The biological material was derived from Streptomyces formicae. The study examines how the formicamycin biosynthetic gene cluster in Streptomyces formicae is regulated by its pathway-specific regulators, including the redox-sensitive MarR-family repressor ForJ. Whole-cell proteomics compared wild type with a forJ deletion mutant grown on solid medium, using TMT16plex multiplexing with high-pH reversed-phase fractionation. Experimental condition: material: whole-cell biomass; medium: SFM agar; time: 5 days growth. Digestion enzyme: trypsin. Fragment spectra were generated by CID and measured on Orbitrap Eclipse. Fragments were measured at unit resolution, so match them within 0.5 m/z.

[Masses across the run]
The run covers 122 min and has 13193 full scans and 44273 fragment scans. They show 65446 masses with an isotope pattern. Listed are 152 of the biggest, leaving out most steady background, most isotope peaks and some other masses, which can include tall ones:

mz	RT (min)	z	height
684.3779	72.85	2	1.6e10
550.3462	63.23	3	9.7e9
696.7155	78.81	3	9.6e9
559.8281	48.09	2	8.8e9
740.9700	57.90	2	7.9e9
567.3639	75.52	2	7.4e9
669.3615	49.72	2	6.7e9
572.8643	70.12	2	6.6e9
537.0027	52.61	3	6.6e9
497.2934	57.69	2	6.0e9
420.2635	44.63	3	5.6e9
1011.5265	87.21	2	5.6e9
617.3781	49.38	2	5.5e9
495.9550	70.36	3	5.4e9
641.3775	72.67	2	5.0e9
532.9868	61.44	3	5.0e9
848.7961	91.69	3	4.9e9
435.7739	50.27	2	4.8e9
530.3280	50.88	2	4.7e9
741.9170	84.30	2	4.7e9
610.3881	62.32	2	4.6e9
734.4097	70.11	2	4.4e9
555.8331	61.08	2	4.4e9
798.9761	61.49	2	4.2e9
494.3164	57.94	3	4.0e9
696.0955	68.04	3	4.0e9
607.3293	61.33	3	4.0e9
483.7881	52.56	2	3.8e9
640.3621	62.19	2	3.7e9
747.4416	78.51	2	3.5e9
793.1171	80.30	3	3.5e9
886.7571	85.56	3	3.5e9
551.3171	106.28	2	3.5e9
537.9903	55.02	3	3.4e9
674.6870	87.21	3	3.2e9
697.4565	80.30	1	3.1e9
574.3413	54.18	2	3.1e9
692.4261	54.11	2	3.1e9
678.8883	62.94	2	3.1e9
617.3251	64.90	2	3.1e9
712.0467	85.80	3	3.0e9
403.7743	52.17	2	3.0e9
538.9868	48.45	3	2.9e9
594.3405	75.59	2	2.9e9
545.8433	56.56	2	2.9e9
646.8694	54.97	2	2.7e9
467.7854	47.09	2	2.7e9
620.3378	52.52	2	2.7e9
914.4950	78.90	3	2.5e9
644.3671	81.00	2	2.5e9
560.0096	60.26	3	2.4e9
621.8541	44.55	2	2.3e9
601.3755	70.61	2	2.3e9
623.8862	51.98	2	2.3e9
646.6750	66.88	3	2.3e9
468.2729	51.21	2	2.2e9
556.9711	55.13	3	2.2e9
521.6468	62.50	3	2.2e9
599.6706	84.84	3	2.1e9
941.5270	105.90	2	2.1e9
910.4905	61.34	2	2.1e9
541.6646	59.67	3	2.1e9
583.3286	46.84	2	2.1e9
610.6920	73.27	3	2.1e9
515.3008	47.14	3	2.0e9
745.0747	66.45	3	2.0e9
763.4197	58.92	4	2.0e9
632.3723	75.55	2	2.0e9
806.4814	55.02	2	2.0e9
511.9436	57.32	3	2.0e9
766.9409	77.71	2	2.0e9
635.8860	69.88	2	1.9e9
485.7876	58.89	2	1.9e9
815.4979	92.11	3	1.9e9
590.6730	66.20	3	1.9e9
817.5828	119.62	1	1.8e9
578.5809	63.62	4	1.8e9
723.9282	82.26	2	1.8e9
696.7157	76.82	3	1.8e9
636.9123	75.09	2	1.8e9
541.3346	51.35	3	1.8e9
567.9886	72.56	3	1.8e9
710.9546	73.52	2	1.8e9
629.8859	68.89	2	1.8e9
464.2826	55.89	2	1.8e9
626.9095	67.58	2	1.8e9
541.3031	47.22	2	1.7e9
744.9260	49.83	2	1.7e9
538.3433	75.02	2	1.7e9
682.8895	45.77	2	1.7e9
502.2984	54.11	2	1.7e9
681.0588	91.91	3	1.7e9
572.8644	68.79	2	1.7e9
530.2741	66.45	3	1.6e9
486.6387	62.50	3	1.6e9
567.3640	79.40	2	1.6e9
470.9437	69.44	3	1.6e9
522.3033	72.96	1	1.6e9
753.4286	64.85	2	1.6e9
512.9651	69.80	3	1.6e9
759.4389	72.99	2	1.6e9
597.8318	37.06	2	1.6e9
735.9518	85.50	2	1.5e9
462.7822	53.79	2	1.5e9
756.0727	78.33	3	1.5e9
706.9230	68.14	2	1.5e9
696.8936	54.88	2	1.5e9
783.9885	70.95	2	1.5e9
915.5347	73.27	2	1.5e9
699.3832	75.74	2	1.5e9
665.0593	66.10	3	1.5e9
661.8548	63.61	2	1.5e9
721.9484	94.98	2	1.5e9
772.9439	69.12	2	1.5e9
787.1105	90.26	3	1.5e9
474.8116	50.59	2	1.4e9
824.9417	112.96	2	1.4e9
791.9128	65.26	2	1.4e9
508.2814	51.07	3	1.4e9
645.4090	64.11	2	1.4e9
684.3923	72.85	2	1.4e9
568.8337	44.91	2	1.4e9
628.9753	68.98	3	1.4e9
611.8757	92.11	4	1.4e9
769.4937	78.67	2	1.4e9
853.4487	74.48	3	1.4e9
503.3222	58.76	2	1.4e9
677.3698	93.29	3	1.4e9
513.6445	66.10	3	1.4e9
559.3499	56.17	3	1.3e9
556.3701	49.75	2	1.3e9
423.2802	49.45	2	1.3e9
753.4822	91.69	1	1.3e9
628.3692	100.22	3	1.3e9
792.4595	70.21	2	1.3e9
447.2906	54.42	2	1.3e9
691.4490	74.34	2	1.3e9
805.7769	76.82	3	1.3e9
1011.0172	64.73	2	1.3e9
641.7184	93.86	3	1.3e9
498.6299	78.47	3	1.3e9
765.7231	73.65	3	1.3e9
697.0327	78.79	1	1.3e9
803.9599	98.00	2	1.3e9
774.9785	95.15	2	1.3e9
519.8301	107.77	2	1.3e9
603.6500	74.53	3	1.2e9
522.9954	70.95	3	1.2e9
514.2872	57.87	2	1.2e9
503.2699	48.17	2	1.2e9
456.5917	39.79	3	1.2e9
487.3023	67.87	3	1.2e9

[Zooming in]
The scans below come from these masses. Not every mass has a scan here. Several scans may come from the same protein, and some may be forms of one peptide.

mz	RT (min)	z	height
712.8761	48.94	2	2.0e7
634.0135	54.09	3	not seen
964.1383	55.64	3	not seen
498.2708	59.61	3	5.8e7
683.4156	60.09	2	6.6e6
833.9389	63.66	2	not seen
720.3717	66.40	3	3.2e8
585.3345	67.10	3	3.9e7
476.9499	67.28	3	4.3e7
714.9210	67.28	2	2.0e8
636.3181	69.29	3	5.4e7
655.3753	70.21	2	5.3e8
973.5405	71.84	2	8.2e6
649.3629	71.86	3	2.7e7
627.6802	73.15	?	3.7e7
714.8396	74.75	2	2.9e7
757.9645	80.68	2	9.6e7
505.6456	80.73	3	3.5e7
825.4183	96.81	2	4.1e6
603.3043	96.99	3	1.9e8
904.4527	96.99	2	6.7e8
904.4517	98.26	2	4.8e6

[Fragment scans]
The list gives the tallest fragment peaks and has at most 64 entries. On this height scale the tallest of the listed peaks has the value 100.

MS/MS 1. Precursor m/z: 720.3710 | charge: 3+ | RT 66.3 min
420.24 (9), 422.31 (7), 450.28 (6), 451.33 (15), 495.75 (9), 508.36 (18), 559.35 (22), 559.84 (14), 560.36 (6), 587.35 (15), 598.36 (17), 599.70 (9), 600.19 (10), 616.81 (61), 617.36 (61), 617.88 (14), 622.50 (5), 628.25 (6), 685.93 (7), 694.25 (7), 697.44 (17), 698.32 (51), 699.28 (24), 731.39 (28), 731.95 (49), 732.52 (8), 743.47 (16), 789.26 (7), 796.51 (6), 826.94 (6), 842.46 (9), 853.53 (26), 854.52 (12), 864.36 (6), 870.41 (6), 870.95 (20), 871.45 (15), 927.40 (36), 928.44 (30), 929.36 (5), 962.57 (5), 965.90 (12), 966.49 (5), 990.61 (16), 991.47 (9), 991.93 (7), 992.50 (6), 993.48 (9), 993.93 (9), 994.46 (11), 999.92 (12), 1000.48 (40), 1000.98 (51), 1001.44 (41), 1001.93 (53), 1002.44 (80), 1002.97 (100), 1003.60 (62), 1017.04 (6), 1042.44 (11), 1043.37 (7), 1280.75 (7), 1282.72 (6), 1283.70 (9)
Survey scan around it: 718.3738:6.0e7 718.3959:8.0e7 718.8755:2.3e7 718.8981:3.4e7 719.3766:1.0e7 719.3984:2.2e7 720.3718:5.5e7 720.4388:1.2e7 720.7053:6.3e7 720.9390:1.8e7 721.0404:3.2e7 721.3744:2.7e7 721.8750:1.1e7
Peptide call: [TMTpro]-DYDGGDDRGWPIGK[TMTpro]
How sure: high, 99%
Other candidates: none
Interpreted peaks: 420.24 -> b1, 451.33 -> y1, 508.36 -> y2, 559.35 -> y7^2+, 600.19 -> b8^2+, 616.81 -> y8^2+, 628.25 -> b9^2+, 698.32 -> b3, 699.28 -> b3 isotope, 731.39 -> y11^2+, 870.41 -> y13^2+, 927.40 -> b6, 1042.44 -> b7, 1043.37 -> b7 isotope

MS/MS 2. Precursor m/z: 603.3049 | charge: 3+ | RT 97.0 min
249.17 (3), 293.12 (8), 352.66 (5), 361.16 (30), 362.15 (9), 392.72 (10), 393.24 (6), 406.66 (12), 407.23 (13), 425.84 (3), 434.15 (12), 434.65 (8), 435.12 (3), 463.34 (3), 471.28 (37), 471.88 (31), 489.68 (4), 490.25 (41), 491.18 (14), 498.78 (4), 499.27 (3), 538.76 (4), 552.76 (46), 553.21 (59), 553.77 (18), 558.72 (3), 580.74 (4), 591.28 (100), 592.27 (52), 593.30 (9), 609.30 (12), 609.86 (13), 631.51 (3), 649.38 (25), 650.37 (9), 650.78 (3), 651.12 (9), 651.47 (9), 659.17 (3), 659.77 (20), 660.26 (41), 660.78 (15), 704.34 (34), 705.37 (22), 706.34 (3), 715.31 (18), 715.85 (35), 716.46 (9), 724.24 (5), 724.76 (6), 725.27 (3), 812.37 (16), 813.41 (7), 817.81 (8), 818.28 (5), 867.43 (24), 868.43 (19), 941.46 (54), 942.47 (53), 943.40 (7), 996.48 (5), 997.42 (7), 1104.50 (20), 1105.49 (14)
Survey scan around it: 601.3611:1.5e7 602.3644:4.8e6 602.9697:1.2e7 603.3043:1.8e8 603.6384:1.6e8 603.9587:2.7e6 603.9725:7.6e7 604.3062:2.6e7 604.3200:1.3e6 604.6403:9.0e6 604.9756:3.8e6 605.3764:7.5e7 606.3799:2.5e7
Peptide call: [TMTpro]-ASWYEYITEWR
How sure: high, 99%
Other candidates: none
Interpreted peaks: 352.66 -> y5^2+, 361.16 -> y2, 362.15 -> y2 isotope, 434.15 -> y6^2+, 463.34 -> b2, 471.28 -> b5^2+, 489.68 -> y7-18^2+, 490.25 -> y3, 491.18 -> y3 isotope, 498.78 -> y7^2+, 553.21 -> b6^2+, 580.74 -> y8^2+, 591.28 -> y4, 592.27 -> y4 isotope, 609.30 -> b7^2+, 649.38 -> b3, 650.37 -> b3 isotope, 650.78 -> b8-18^2+, 660.26 -> b8^2+, 704.34 -> y5, 715.31 -> b9-18^2+, 812.37 -> b4, 813.41 -> b4 isotope, 867.43 -> y6, 941.46 -> b5, 996.48 -> y7, 1104.50 -> b6, 1105.49 -> b6 isotope

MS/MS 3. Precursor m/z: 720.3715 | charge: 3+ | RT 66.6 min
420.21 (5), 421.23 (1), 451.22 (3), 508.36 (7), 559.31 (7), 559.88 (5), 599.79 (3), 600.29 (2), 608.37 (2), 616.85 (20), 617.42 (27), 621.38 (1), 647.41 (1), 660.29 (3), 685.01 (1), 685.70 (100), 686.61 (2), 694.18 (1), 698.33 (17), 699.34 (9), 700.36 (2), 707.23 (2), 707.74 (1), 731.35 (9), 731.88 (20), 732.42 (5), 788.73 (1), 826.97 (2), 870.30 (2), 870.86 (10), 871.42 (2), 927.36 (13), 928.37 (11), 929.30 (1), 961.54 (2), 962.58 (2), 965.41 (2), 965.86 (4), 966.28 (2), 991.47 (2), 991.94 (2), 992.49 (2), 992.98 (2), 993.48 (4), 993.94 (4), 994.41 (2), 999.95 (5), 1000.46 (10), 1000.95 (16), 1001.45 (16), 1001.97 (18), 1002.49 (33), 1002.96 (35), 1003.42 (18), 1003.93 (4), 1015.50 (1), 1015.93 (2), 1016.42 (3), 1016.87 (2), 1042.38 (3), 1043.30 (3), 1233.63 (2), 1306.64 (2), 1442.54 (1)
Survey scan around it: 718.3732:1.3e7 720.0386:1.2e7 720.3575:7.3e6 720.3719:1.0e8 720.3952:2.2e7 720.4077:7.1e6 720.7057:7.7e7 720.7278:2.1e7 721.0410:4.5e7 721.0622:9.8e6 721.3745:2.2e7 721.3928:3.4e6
The same precursor as scan 1 and at about the same time. Recurring here: scan 1's b7, b8^2+, y1, y2, y7^2+, y8^2+, y11^2+ and y13^2+.
Peptide call: [TMTpro]-DYDGGDDRGWPIGK[TMTpro]
How sure: fairly high, 90%
Other candidates: none
Interpreted peaks: 420.21 -> b1, 421.23 -> b1 isotope, 451.22 -> y1, 508.36 -> y2, 559.31 -> y7^2+, 599.79 -> b8^2+, 616.85 -> y8^2+, 698.33 -> b3, 699.34 -> b3 isotope, 731.88 -> y11^2+, 870.86 -> y13^2+, 927.36 -> b6, 961.54 -> y6, 962.58 -> y6 isotope, 1042.38 -> b7, 1043.30 -> b7 isotope

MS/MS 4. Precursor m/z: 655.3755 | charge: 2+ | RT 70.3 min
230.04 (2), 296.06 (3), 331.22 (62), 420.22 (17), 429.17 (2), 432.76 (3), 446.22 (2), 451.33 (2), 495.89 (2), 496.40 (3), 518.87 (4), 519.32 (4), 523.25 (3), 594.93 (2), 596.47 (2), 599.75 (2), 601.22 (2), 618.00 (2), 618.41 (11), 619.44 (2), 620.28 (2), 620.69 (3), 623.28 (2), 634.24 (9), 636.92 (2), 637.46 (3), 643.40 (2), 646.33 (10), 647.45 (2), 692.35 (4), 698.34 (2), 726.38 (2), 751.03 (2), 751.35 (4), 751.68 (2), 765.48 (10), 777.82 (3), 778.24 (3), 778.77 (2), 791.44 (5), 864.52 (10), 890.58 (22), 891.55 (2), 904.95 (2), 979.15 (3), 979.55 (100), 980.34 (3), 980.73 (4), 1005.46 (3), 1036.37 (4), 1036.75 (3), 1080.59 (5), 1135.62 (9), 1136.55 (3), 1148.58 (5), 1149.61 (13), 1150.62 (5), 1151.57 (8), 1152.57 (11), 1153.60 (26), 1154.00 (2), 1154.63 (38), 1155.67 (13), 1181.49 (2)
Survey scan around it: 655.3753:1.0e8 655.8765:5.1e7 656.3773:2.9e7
Peptide call: [TMTpro]-DVVFVDGVR
How sure: high, 99%
Other candidates: none
Interpreted peaks: 331.22 -> y3, 420.22 -> b1, 519.32 -> b2, 618.41 -> b3, 619.44 -> b3 isotope, 646.33 -> precursor-18^2+, 692.35 -> y6, 765.48 -> b4, 791.44 -> y7, 864.52 -> b5, 890.58 -> y8, 891.55 -> y8 isotope, 979.55 -> b6, 1135.62 -> b8, 1136.55 -> b8 isotope

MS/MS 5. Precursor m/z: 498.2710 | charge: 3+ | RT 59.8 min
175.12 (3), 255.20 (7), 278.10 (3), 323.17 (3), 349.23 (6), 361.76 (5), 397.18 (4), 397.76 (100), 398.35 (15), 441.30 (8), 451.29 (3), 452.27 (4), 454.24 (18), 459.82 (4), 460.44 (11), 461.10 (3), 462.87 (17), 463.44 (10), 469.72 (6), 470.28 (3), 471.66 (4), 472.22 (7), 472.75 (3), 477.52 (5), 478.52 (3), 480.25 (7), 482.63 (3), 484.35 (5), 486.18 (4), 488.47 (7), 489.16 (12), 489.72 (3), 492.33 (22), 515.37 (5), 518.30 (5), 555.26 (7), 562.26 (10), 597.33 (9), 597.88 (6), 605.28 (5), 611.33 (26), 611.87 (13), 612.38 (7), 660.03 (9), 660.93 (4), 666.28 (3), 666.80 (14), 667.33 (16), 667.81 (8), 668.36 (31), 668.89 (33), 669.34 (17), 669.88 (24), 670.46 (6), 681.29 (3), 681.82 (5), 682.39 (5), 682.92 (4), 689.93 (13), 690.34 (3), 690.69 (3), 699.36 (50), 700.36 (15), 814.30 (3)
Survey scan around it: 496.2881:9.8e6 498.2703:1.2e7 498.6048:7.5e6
Peptide call: [TMTpro]-RAFDSGPWPR
How sure: high, 99%
Other candidates: none
Interpreted peaks: 175.12 -> y1, 397.76 -> b4^2+, 492.33 -> precursor-18^3+, 515.37 -> b2-17, 518.30 -> b7^2+, 555.26 -> y4, 611.33 -> b8^2+, 660.03 -> b9^2+, 699.36 -> y6, 700.36 -> y6 isotope, 814.30 -> y7

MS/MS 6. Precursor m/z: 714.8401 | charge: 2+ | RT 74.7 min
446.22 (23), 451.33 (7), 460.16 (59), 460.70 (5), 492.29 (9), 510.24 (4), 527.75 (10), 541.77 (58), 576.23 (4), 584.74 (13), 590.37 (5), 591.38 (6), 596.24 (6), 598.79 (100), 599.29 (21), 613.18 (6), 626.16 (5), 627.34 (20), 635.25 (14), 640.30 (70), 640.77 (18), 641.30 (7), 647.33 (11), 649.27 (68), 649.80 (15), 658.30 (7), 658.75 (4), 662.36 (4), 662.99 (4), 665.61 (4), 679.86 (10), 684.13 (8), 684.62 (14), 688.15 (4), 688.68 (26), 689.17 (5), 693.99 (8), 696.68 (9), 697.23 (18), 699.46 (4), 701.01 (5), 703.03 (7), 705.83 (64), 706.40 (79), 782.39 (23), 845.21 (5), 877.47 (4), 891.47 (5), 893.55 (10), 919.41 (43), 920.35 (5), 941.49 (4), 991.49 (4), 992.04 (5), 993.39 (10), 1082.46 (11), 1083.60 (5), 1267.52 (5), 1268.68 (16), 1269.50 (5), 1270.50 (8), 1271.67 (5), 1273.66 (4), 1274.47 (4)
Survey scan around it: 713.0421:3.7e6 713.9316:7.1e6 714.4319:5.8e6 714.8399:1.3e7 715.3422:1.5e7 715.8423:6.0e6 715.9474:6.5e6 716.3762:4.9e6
Peptide call: [TMTpro]-MC[Carbamidomethyl]WHYNTL
How sure: high, 99%
Other candidates: none
Interpreted peaks: 460.16 -> b4^2+, 492.29 -> y4-18, 510.24 -> y4, 541.77 -> b5^2+, 596.24 -> b2, 598.79 -> b6^2+, 647.33 -> y5, 649.27 -> b7^2+, 705.83 -> precursor-18^2+, 782.39 -> b3, 891.47 -> a4, 919.41 -> b4, 920.35 -> b4 isotope, 993.39 -> y7, 1082.46 -> b5, 1083.60 -> b5 isotope

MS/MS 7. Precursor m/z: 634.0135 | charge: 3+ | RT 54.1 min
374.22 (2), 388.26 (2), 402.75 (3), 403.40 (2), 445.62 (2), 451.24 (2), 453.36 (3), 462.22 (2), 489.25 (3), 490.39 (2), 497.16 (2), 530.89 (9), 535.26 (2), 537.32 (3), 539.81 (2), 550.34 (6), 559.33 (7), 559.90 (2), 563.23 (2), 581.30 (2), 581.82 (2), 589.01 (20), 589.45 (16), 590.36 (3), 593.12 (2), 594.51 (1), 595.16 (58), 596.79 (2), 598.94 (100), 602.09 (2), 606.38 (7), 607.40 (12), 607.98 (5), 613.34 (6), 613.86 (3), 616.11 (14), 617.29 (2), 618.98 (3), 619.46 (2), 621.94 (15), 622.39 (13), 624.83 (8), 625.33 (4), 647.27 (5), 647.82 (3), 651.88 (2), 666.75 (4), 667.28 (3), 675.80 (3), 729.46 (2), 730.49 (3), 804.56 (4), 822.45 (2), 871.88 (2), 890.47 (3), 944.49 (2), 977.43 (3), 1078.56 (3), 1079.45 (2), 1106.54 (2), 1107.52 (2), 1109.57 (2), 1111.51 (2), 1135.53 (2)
Peptide call: [TMTpro]-LNDDQSTGGTGK[TMTpro]V
How sure: fairly high, 90%
Other candidates: none
Interpreted peaks: 462.22 -> y7^2+, 489.25 -> b6^2+, 530.89 -> b7-18^2+, 550.34 -> y2, 559.33 -> b8-18^2+, 589.45 -> y3-18, 596.79 -> b9^2+, 607.40 -> y3, 822.45 -> y6, 890.47 -> b5, 977.43 -> b6, 1078.56 -> b7, 1079.45 -> b7 isotope, 1135.53 -> b8

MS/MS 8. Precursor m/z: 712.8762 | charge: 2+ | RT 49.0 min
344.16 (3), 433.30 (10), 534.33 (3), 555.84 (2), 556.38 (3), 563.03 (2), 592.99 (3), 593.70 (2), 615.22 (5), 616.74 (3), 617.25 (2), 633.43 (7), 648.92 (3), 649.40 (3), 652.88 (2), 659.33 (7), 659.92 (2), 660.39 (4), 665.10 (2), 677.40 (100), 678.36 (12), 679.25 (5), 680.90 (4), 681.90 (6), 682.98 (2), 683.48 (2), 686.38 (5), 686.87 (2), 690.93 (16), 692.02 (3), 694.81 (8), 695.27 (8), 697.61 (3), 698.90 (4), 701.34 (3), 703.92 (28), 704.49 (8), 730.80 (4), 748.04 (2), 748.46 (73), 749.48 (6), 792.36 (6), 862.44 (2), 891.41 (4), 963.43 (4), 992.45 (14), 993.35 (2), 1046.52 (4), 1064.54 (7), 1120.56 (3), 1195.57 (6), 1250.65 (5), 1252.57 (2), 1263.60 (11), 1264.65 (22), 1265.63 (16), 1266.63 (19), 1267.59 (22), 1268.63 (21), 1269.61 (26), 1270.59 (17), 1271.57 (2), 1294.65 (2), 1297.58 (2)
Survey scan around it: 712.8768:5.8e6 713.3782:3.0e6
Peptide call: [TMTpro]-QTVDGGTTWR
How sure: high, 99%
Other candidates: none
Interpreted peaks: 344.16 -> y2-17, 433.30 -> b1, 534.33 -> b2, 633.43 -> b3, 659.33 -> y6-18, 677.40 -> y6, 678.36 -> y6 isotope, 703.92 -> precursor-18^2+, 748.46 -> b4, 749.48 -> b4 isotope, 792.36 -> y7, 862.44 -> b6, 891.41 -> y8, 963.43 -> b7, 992.45 -> y9, 993.35 -> y9 isotope, 1046.52 -> b8-18, 1064.54 -> b8, 1250.65 -> b9

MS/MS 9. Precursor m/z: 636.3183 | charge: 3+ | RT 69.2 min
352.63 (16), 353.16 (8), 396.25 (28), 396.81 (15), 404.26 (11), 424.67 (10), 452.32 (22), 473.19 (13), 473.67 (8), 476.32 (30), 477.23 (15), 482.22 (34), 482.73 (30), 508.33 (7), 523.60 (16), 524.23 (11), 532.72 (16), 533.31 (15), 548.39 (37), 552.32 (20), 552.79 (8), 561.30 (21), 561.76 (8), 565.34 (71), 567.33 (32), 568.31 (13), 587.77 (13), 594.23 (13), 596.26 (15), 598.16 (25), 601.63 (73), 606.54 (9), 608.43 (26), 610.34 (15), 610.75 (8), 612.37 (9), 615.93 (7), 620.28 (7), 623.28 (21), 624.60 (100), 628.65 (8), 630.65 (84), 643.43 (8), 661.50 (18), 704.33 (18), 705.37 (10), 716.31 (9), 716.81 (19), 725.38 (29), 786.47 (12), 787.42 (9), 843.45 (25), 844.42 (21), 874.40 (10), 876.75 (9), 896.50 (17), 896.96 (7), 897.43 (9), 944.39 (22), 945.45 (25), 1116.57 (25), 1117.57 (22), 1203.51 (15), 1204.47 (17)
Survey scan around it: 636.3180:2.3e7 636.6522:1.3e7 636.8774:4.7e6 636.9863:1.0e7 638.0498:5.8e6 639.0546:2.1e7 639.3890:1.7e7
Peptide call: [TMTpro]-VYHSGDTGYFPGFR
How sure: high, 99%
Other candidates: none
Interpreted peaks: 353.16 -> b3^2+, 396.25 -> b4^2+, 404.26 -> b1, 476.32 -> y4, 482.22 -> b6^2+, 532.72 -> b7^2+, 552.32 -> b8-18^2+, 561.30 -> b8^2+, 567.33 -> b2, 568.31 -> b2 isotope, 623.28 -> y5, 630.65 -> precursor-18^3+, 704.33 -> b3, 705.37 -> b3 isotope, 716.81 -> b10^2+, 786.47 -> y6, 843.45 -> y7, 944.39 -> y8, 945.45 -> b6-18, 1116.57 -> y10, 1117.57 -> y10 isotope, 1203.51 -> y11

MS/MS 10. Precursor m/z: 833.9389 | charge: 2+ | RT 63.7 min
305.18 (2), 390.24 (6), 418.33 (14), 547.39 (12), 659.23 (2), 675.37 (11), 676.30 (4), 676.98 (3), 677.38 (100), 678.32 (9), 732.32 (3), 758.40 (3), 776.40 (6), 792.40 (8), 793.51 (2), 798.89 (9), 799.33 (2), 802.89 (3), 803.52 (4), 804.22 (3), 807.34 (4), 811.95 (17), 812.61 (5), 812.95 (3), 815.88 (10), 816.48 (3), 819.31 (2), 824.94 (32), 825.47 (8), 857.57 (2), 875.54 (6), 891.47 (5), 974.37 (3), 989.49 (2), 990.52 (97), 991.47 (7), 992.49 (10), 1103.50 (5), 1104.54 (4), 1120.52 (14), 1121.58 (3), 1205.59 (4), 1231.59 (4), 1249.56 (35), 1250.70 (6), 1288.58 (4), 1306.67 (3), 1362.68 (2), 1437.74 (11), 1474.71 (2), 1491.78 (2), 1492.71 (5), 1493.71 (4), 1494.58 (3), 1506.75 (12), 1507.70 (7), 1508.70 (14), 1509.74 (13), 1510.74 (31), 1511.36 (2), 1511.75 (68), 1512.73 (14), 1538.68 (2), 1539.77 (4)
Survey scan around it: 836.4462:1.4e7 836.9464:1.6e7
Relative to scan 8, the neutral mass is about 242.13 Da heavier. The peaks in common include scan 8's y6, y7, y8 and y9. Moved by the same mass: that scan's b1 to 675.37 (b3 here), b2 to 776.40 (b4 here), b3 to 875.54 (b5 here), b4 to 990.52 (b6 here), b7 to 1205.59 (b9 here).
Peptide call: [TMTpro]-IEQTVDGGTTWR
How sure: high, 99%
Other candidates: none
Interpreted peaks: 390.24 -> a1, 418.33 -> b1, 547.39 -> b2, 675.37 -> b3, 676.30 -> b3 isotope, 677.38 -> y6, 678.32 -> y6 isotope, 758.40 -> b4-18, 776.40 -> b4, 792.40 -> y7, 793.51 -> y7 isotope, 824.94 -> precursor-18^2+, 857.57 -> b5-18, 875.54 -> b5, 891.47 -> y8, 990.52 -> b6, 991.47 -> b6 isotope, 992.49 -> y9, 1103.50 -> y10-17, 1120.52 -> y10, 1121.58 -> y10 isotope, 1205.59 -> b9, 1231.59 -> y11-18, 1249.56 -> y11, 1250.70 -> y11 isotope, 1306.67 -> b10, 1474.71 -> b11-18, 1492.71 -> b11, 1493.71 -> b11 isotope

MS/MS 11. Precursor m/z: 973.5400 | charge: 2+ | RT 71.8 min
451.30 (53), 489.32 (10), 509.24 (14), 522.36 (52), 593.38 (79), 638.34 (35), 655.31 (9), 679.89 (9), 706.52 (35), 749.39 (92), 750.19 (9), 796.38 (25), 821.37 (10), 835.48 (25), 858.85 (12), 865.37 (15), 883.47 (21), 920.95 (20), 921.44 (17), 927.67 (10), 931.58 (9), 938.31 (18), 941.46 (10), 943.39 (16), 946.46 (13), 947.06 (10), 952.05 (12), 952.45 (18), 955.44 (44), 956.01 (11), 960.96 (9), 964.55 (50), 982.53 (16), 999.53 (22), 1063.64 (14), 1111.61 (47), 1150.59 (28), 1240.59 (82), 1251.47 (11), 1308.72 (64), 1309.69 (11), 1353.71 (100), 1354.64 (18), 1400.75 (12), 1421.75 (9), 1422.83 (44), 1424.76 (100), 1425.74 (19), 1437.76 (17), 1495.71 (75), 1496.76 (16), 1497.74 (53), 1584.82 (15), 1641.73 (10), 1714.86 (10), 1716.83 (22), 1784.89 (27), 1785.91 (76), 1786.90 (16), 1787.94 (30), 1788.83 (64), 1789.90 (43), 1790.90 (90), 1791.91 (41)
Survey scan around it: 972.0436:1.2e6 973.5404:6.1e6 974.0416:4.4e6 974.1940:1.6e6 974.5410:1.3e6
Peptide call: [TMTpro]-GFEGTSVEEIAAK[TMTpro]
How sure: high, 99%
Other candidates: none
Interpreted peaks: 451.30 -> y1, 509.24 -> b2, 522.36 -> y2, 593.38 -> y3, 638.34 -> b3, 706.52 -> y4, 796.38 -> b5, 835.48 -> y5, 865.37 -> b6-18, 883.47 -> b6, 946.46 -> y6-18, 982.53 -> b7, 1063.64 -> y7, 1111.61 -> b8, 1150.59 -> y8, 1240.59 -> b9, 1308.72 -> y10, 1309.69 -> y10 isotope, 1353.71 -> b10, 1354.64 -> b10 isotope, 1424.76 -> b11, 1425.74 -> b11 isotope, 1437.76 -> y11, 1495.71 -> b12, 1496.76 -> b12 isotope, 1584.82 -> y12

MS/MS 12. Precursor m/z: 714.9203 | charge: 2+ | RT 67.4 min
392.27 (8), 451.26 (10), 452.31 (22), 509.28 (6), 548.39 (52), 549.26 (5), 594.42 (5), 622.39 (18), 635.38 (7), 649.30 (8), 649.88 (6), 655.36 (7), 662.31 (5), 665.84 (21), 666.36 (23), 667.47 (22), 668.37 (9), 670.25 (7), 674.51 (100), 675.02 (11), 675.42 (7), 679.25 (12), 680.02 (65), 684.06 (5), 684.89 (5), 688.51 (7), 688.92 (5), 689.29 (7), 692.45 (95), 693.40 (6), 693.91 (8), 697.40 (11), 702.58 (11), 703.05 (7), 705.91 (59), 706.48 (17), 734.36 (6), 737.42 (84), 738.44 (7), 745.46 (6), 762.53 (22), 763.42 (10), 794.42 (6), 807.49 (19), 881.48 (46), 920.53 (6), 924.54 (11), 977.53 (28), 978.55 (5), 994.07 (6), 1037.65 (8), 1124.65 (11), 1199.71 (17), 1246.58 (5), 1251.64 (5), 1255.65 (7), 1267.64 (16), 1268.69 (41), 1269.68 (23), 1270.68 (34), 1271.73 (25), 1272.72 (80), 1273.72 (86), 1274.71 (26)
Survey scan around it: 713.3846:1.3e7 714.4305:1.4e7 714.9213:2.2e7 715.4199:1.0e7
Peptide call: [TMTpro]-FGLDGSPK[TMTpro]
How sure: high, 99%
Other candidates: none
Interpreted peaks: 451.26 -> y1, 452.31 -> b1, 509.28 -> b2, 548.39 -> y2, 549.26 -> y2 isotope, 594.42 -> a3, 622.39 -> b3, 635.38 -> y3, 692.45 -> y4, 693.40 -> y4 isotope, 705.91 -> precursor-18^2+, 737.42 -> b4, 738.44 -> b4 isotope, 794.42 -> b5, 807.49 -> y5, 881.48 -> b6, 920.53 -> y6, 977.53 -> y7, 978.55 -> b7

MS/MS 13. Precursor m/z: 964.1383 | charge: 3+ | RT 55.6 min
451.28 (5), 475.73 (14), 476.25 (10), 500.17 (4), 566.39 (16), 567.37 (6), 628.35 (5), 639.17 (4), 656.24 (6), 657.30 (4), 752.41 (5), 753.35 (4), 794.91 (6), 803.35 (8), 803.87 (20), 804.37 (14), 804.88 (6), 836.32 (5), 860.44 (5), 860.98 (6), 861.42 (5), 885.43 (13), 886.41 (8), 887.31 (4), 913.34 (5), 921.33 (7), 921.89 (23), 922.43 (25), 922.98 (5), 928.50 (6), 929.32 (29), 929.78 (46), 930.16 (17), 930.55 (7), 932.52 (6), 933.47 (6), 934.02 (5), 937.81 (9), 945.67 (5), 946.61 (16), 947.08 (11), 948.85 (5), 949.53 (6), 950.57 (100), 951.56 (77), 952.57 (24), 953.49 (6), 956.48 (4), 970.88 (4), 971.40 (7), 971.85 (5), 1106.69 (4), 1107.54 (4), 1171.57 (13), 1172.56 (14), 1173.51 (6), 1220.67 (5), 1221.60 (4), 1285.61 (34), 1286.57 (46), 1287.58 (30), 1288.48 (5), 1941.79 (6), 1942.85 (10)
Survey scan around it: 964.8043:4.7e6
Peptide call: [TMTpro]-C[Carbamidomethyl]EQYASQNPGC[Carbamidomethyl]ANGVPTSVDK[TMTpro]
How sure: high, 99%
Other candidates: none
Interpreted peaks: 451.28 -> y1, 475.73 -> y6^2+, 566.39 -> y2, 567.37 -> y2 isotope, 752.41 -> y4, 803.87 -> y13^2+, 860.44 -> y14^2+, 885.43 -> b4, 886.41 -> b4 isotope, 921.89 -> b14^2+, 928.50 -> a5, 932.52 -> y6-18, 933.47 -> y6-17, 950.57 -> y6, 951.56 -> y6 isotope, 956.48 -> b5, 970.88 -> b15^2+, 1106.69 -> y8, 1171.57 -> b7, 1220.67 -> y9, 1221.60 -> y9 isotope, 1285.61 -> b8

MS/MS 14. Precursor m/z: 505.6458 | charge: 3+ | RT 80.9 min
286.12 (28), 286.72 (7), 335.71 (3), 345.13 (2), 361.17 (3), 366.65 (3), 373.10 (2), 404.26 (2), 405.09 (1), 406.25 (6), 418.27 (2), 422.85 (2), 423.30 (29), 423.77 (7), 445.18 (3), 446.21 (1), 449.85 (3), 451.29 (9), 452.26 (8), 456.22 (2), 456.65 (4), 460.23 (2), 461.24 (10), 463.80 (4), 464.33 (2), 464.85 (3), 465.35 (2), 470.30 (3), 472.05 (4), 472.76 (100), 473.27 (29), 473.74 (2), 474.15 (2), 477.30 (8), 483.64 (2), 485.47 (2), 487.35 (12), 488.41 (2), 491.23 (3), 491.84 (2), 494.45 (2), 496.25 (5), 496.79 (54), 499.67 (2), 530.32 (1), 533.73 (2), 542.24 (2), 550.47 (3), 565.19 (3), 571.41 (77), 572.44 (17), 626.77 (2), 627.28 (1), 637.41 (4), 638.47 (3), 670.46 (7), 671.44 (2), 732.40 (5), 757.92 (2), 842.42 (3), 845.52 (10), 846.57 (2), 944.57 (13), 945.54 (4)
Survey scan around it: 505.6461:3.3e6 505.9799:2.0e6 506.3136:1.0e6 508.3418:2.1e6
Peptide call: [TMTpro]-IQADLVPISVR
How sure: high, 99%
Other candidates: none
Interpreted peaks: 286.12 -> y5^2+, 335.71 -> y6^2+, 361.17 -> y3, 418.27 -> b1, 423.30 -> b5^2+, 449.85 -> y8^2+, 472.76 -> b6^2+, 571.41 -> y5, 572.44 -> y5 isotope, 670.46 -> y6, 671.44 -> y6 isotope, 732.40 -> b4, 845.52 -> b5, 846.57 -> b5 isotope, 944.57 -> b6, 945.54 -> b6 isotope

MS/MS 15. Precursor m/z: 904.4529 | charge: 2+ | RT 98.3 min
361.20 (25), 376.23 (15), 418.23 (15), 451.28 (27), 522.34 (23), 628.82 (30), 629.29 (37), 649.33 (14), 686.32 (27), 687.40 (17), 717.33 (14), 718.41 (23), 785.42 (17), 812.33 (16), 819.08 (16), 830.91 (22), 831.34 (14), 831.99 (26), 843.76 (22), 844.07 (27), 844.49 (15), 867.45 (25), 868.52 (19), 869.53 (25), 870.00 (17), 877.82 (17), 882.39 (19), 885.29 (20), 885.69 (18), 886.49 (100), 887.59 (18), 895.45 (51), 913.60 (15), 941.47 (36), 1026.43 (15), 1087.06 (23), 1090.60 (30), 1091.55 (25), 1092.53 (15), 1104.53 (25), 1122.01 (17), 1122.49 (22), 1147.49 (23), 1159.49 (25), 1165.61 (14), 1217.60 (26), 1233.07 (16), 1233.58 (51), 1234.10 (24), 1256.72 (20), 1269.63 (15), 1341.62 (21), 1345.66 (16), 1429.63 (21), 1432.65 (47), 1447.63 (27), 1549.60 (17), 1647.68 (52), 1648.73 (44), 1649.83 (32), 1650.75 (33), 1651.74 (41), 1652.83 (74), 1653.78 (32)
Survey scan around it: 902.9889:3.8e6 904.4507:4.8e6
Same neutral mass as scan 2, in a different charge state. Recurring here: scan 2's b3, b4, b5, b6, y2 and y6.
Peptide call: [TMTpro]-ASWYEYITEWR
How sure: high, 99%
Other candidates: none
Interpreted peaks: 361.20 -> y2, 376.23 -> b1, 649.33 -> b3, 686.32 -> y5-18, 812.33 -> b4, 867.45 -> y6, 895.45 -> precursor-18^2+, 941.47 -> b5, 1104.53 -> b6, 1159.49 -> y8, 1217.60 -> b7, 1345.66 -> y9, 1429.63 -> b9-18, 1432.65 -> y10, 1447.63 -> b9

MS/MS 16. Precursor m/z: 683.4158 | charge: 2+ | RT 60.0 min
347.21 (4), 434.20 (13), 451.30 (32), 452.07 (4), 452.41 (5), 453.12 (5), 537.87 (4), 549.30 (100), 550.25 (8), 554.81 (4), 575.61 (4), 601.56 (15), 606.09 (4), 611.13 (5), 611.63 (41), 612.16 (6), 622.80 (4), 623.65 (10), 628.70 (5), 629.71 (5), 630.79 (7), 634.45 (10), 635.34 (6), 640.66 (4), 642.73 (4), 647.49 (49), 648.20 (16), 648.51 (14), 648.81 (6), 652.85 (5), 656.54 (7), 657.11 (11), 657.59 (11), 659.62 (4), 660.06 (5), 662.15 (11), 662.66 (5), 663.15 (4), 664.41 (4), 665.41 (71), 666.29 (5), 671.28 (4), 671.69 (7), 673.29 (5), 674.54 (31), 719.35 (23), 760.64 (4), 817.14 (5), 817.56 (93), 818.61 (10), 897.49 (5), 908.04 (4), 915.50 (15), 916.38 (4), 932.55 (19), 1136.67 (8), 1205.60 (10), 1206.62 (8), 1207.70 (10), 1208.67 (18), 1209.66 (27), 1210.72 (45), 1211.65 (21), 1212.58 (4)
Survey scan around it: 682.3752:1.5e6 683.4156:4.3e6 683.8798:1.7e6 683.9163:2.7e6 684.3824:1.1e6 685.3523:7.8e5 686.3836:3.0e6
Peptide call: [TMTpro]-EN[Deamidated]GLPVK[TMTpro]
How sure: high, 99%
Other candidates: none
Interpreted peaks: 434.20 -> b1, 451.30 -> y1, 549.30 -> b2, 647.49 -> y3, 674.54 -> precursor-18^2+, 719.35 -> b4, 760.64 -> y4, 817.56 -> y5, 818.61 -> y5 isotope, 897.49 -> b6-18, 915.50 -> b6, 916.38 -> b6 isotope, 932.55 -> y6

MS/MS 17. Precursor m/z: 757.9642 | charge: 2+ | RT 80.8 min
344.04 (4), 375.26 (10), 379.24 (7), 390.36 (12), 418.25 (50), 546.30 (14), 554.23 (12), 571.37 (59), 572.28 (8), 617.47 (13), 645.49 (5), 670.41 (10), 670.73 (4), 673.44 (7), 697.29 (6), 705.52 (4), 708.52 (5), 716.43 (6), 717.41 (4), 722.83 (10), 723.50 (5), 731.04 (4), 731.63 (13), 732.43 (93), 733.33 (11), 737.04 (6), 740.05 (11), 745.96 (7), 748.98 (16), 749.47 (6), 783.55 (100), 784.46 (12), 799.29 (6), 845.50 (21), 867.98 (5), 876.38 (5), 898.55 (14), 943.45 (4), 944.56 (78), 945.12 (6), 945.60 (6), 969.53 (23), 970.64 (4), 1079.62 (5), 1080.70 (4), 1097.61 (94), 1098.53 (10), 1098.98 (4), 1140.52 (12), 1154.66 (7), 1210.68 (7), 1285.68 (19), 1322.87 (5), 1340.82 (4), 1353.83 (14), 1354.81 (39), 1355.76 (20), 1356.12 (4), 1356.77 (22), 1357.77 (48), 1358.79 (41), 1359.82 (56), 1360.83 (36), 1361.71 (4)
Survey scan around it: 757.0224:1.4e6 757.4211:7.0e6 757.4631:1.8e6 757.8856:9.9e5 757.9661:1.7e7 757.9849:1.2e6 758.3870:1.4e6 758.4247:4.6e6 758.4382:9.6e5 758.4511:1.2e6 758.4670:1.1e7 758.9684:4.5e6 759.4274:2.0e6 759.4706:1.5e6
Same neutral mass as scan 14, in a different charge state and at about the same time. The peaks in common include scan 14's b1, b4, b5, b6, y5 and y6.
Peptide call: [TMTpro]-IQADLVPISVR
How sure: high, 99%
Other candidates: none
Interpreted peaks: 390.36 -> a1, 418.25 -> b1, 546.30 -> b2, 554.23 -> y5-17, 571.37 -> y5, 572.28 -> y5 isotope, 617.47 -> b3, 670.41 -> y6, 732.43 -> b4, 733.33 -> b4 isotope, 748.98 -> precursor-18^2+, 783.55 -> y7, 784.46 -> y7 isotope, 845.50 -> b5, 898.55 -> y8, 944.56 -> b6, 969.53 -> y9, 970.64 -> y9 isotope, 1079.62 -> y10-18, 1097.61 -> y10, 1098.53 -> y10 isotope, 1154.66 -> b8, 1322.87 -> b10-18, 1340.82 -> b10

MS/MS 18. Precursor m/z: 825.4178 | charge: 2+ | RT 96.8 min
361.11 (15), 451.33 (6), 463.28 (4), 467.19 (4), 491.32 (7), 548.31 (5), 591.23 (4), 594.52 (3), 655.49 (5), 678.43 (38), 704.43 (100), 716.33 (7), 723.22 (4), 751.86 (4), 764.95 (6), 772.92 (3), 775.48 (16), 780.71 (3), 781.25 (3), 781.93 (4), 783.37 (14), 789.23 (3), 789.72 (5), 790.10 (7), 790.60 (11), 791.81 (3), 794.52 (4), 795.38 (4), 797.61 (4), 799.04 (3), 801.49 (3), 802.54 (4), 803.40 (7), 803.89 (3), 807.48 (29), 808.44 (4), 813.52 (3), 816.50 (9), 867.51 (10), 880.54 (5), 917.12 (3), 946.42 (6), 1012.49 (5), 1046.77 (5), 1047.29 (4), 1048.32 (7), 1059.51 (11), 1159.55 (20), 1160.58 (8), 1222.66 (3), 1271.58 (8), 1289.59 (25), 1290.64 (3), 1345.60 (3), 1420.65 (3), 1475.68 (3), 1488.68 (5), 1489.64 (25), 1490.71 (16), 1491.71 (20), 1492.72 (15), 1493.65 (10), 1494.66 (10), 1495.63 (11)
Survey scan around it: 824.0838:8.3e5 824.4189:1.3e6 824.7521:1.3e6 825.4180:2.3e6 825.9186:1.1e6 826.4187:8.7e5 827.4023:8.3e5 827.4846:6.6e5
Against scan 15, the neutral mass is about 158.07 Da lighter. The peaks in common include scan 15's y2, y6 and y8. Moved by the same mass: that scan's b3 to 491.32 (b1 here), b5 to 783.37 (b3 here), b6 to 946.42 (b4 here), b7 to 1059.51 (b5 here), b9 to 1289.59 (b7 here).
Peptide call: [TMTpro]-WYEYITEWR
How sure: high, 99%
Other candidates: none
Interpreted peaks: 361.11 -> y2, 463.28 -> a1, 491.32 -> b1, 591.23 -> y4, 704.43 -> y5, 783.37 -> b3, 816.50 -> precursor-18^2+, 867.51 -> y6, 946.42 -> b4, 1059.51 -> b5, 1159.55 -> y8, 1271.58 -> b7-18, 1289.59 -> b7, 1290.64 -> b7 isotope, 1475.68 -> b8

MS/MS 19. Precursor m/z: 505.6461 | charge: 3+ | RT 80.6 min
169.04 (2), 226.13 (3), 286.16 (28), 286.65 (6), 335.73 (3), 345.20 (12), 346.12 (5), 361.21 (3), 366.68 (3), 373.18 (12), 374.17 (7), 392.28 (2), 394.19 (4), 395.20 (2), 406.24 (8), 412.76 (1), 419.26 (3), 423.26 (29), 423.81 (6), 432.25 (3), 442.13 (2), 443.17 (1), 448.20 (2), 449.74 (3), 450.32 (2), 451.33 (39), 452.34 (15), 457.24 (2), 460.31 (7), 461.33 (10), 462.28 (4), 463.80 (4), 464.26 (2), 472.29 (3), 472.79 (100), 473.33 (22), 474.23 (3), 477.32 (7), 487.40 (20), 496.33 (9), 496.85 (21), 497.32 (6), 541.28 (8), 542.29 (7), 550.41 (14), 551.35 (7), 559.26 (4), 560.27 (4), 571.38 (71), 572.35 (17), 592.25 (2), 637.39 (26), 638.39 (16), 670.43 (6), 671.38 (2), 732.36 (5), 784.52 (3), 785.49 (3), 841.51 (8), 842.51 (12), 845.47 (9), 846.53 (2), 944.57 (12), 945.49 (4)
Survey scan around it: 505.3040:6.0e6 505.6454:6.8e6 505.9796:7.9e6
The same precursor as scan 14 and at about the same time. The peaks in common include scan 14's b6, b6^2+, y3, y5, y5^2+, y6, y6^2+ and y8^2+.
Peptide call: [TMTpro]-IQADLVPISVR
How sure: high, 99%
Other candidates: none
Interpreted peaks: 286.16 -> y5^2+, 335.73 -> y6^2+, 361.21 -> y3, 423.26 -> b5^2+, 449.74 -> y8^2+, 457.24 -> y4-17, 472.79 -> b6^2+, 571.38 -> y5, 572.35 -> y5 isotope, 670.43 -> y6, 671.38 -> y6 isotope, 732.36 -> b4, 845.47 -> b5, 846.53 -> b5 isotope, 944.57 -> b6, 945.49 -> b6 isotope

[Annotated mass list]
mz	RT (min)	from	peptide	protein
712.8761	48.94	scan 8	[TMTpro]-QTVDGGTTWR	Amine oxidase (A0A291QHY4)
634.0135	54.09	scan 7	[TMTpro]-LNDDQSTGGTGK[TMTpro]V	Amine oxidase (A0A291QHY4)
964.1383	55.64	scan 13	[TMTpro]-C[Carbamidomethyl]EQYASQNPGC[Carbamidomethyl]ANGVPTSVDK[TMTpro]	Amine oxidase (A0A291QHY4)
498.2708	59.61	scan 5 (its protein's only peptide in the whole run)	[TMTpro]-RAFDSGPWPR	Aldehyde dehydrogenase (A0A291Q7D2) (rests on one peptide)
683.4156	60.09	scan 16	[TMTpro]-EN[Deamidated]GLPVK[TMTpro]	3-ketoacyl-CoA thiolase (A0A291QI74)
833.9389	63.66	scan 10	[TMTpro]-IEQTVDGGTTWR	Amine oxidase (A0A291QHY4)
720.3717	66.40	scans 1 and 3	[TMTpro]-DYDGGDDRGWPIGK[TMTpro]	Amine oxidase (A0A291QHY4)
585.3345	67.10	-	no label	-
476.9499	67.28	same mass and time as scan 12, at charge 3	[TMTpro]-FGLDGSPK[TMTpro]	Amine oxidase (A0A291QHY4)
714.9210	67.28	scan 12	[TMTpro]-FGLDGSPK[TMTpro]	Amine oxidase (A0A291QHY4)
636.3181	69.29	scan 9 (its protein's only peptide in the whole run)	[TMTpro]-VYHSGDTGYFPGFR	Outer membrane protein romA (A0A291QKX1) (rests on one peptide)
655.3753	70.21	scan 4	[TMTpro]-DVVFVDGVR	3-ketoacyl-CoA thiolase (A0A291QI74)
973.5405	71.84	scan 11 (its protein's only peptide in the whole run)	[TMTpro]-GFEGTSVEEIAAK[TMTpro]	Transcriptional regulator, TetR family (A0A291Q976) (rests on one peptide)
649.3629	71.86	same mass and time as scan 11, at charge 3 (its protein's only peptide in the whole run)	[TMTpro]-GFEGTSVEEIAAK[TMTpro]	Transcriptional regulator, TetR family (A0A291Q976) (rests on one peptide)
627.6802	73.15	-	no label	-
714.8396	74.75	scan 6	[TMTpro]-MC[Carbamidomethyl]WHYNTL	Amine oxidase (A0A291QHY4)
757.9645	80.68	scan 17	[TMTpro]-IQADLVPISVR	3-ketoacyl-CoA thiolase (A0A291QI74)
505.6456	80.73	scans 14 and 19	[TMTpro]-IQADLVPISVR	3-ketoacyl-CoA thiolase (A0A291QI74)
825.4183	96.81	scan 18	[TMTpro]-WYEYITEWR	Amine oxidase (A0A291QHY4)
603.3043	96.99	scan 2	[TMTpro]-ASWYEYITEWR	Amine oxidase (A0A291QHY4)
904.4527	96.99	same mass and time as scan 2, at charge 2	[TMTpro]-ASWYEYITEWR	Amine oxidase (A0A291QHY4)
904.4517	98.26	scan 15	[TMTpro]-ASWYEYITEWR	Amine oxidase (A0A291QHY4)

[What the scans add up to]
- Scans 1, 2, 3, 6, 7, 8, 10, 12, 13, 15 and 18: 9 peptides of Amine oxidase (KY5_6313, A0A291QHY4). These scans cover residues 56-75, 168-180, 196-206, 227-240, 259-266 and 353-373 of its 439 residues.
- Scans 4, 14, 16, 17 and 19: 3 peptides of 3-ketoacyl-CoA thiolase (KY5_6198c, A0A291QI74). These scans cover residues 7-15, 193-203 and 270-276 of its 408 residues.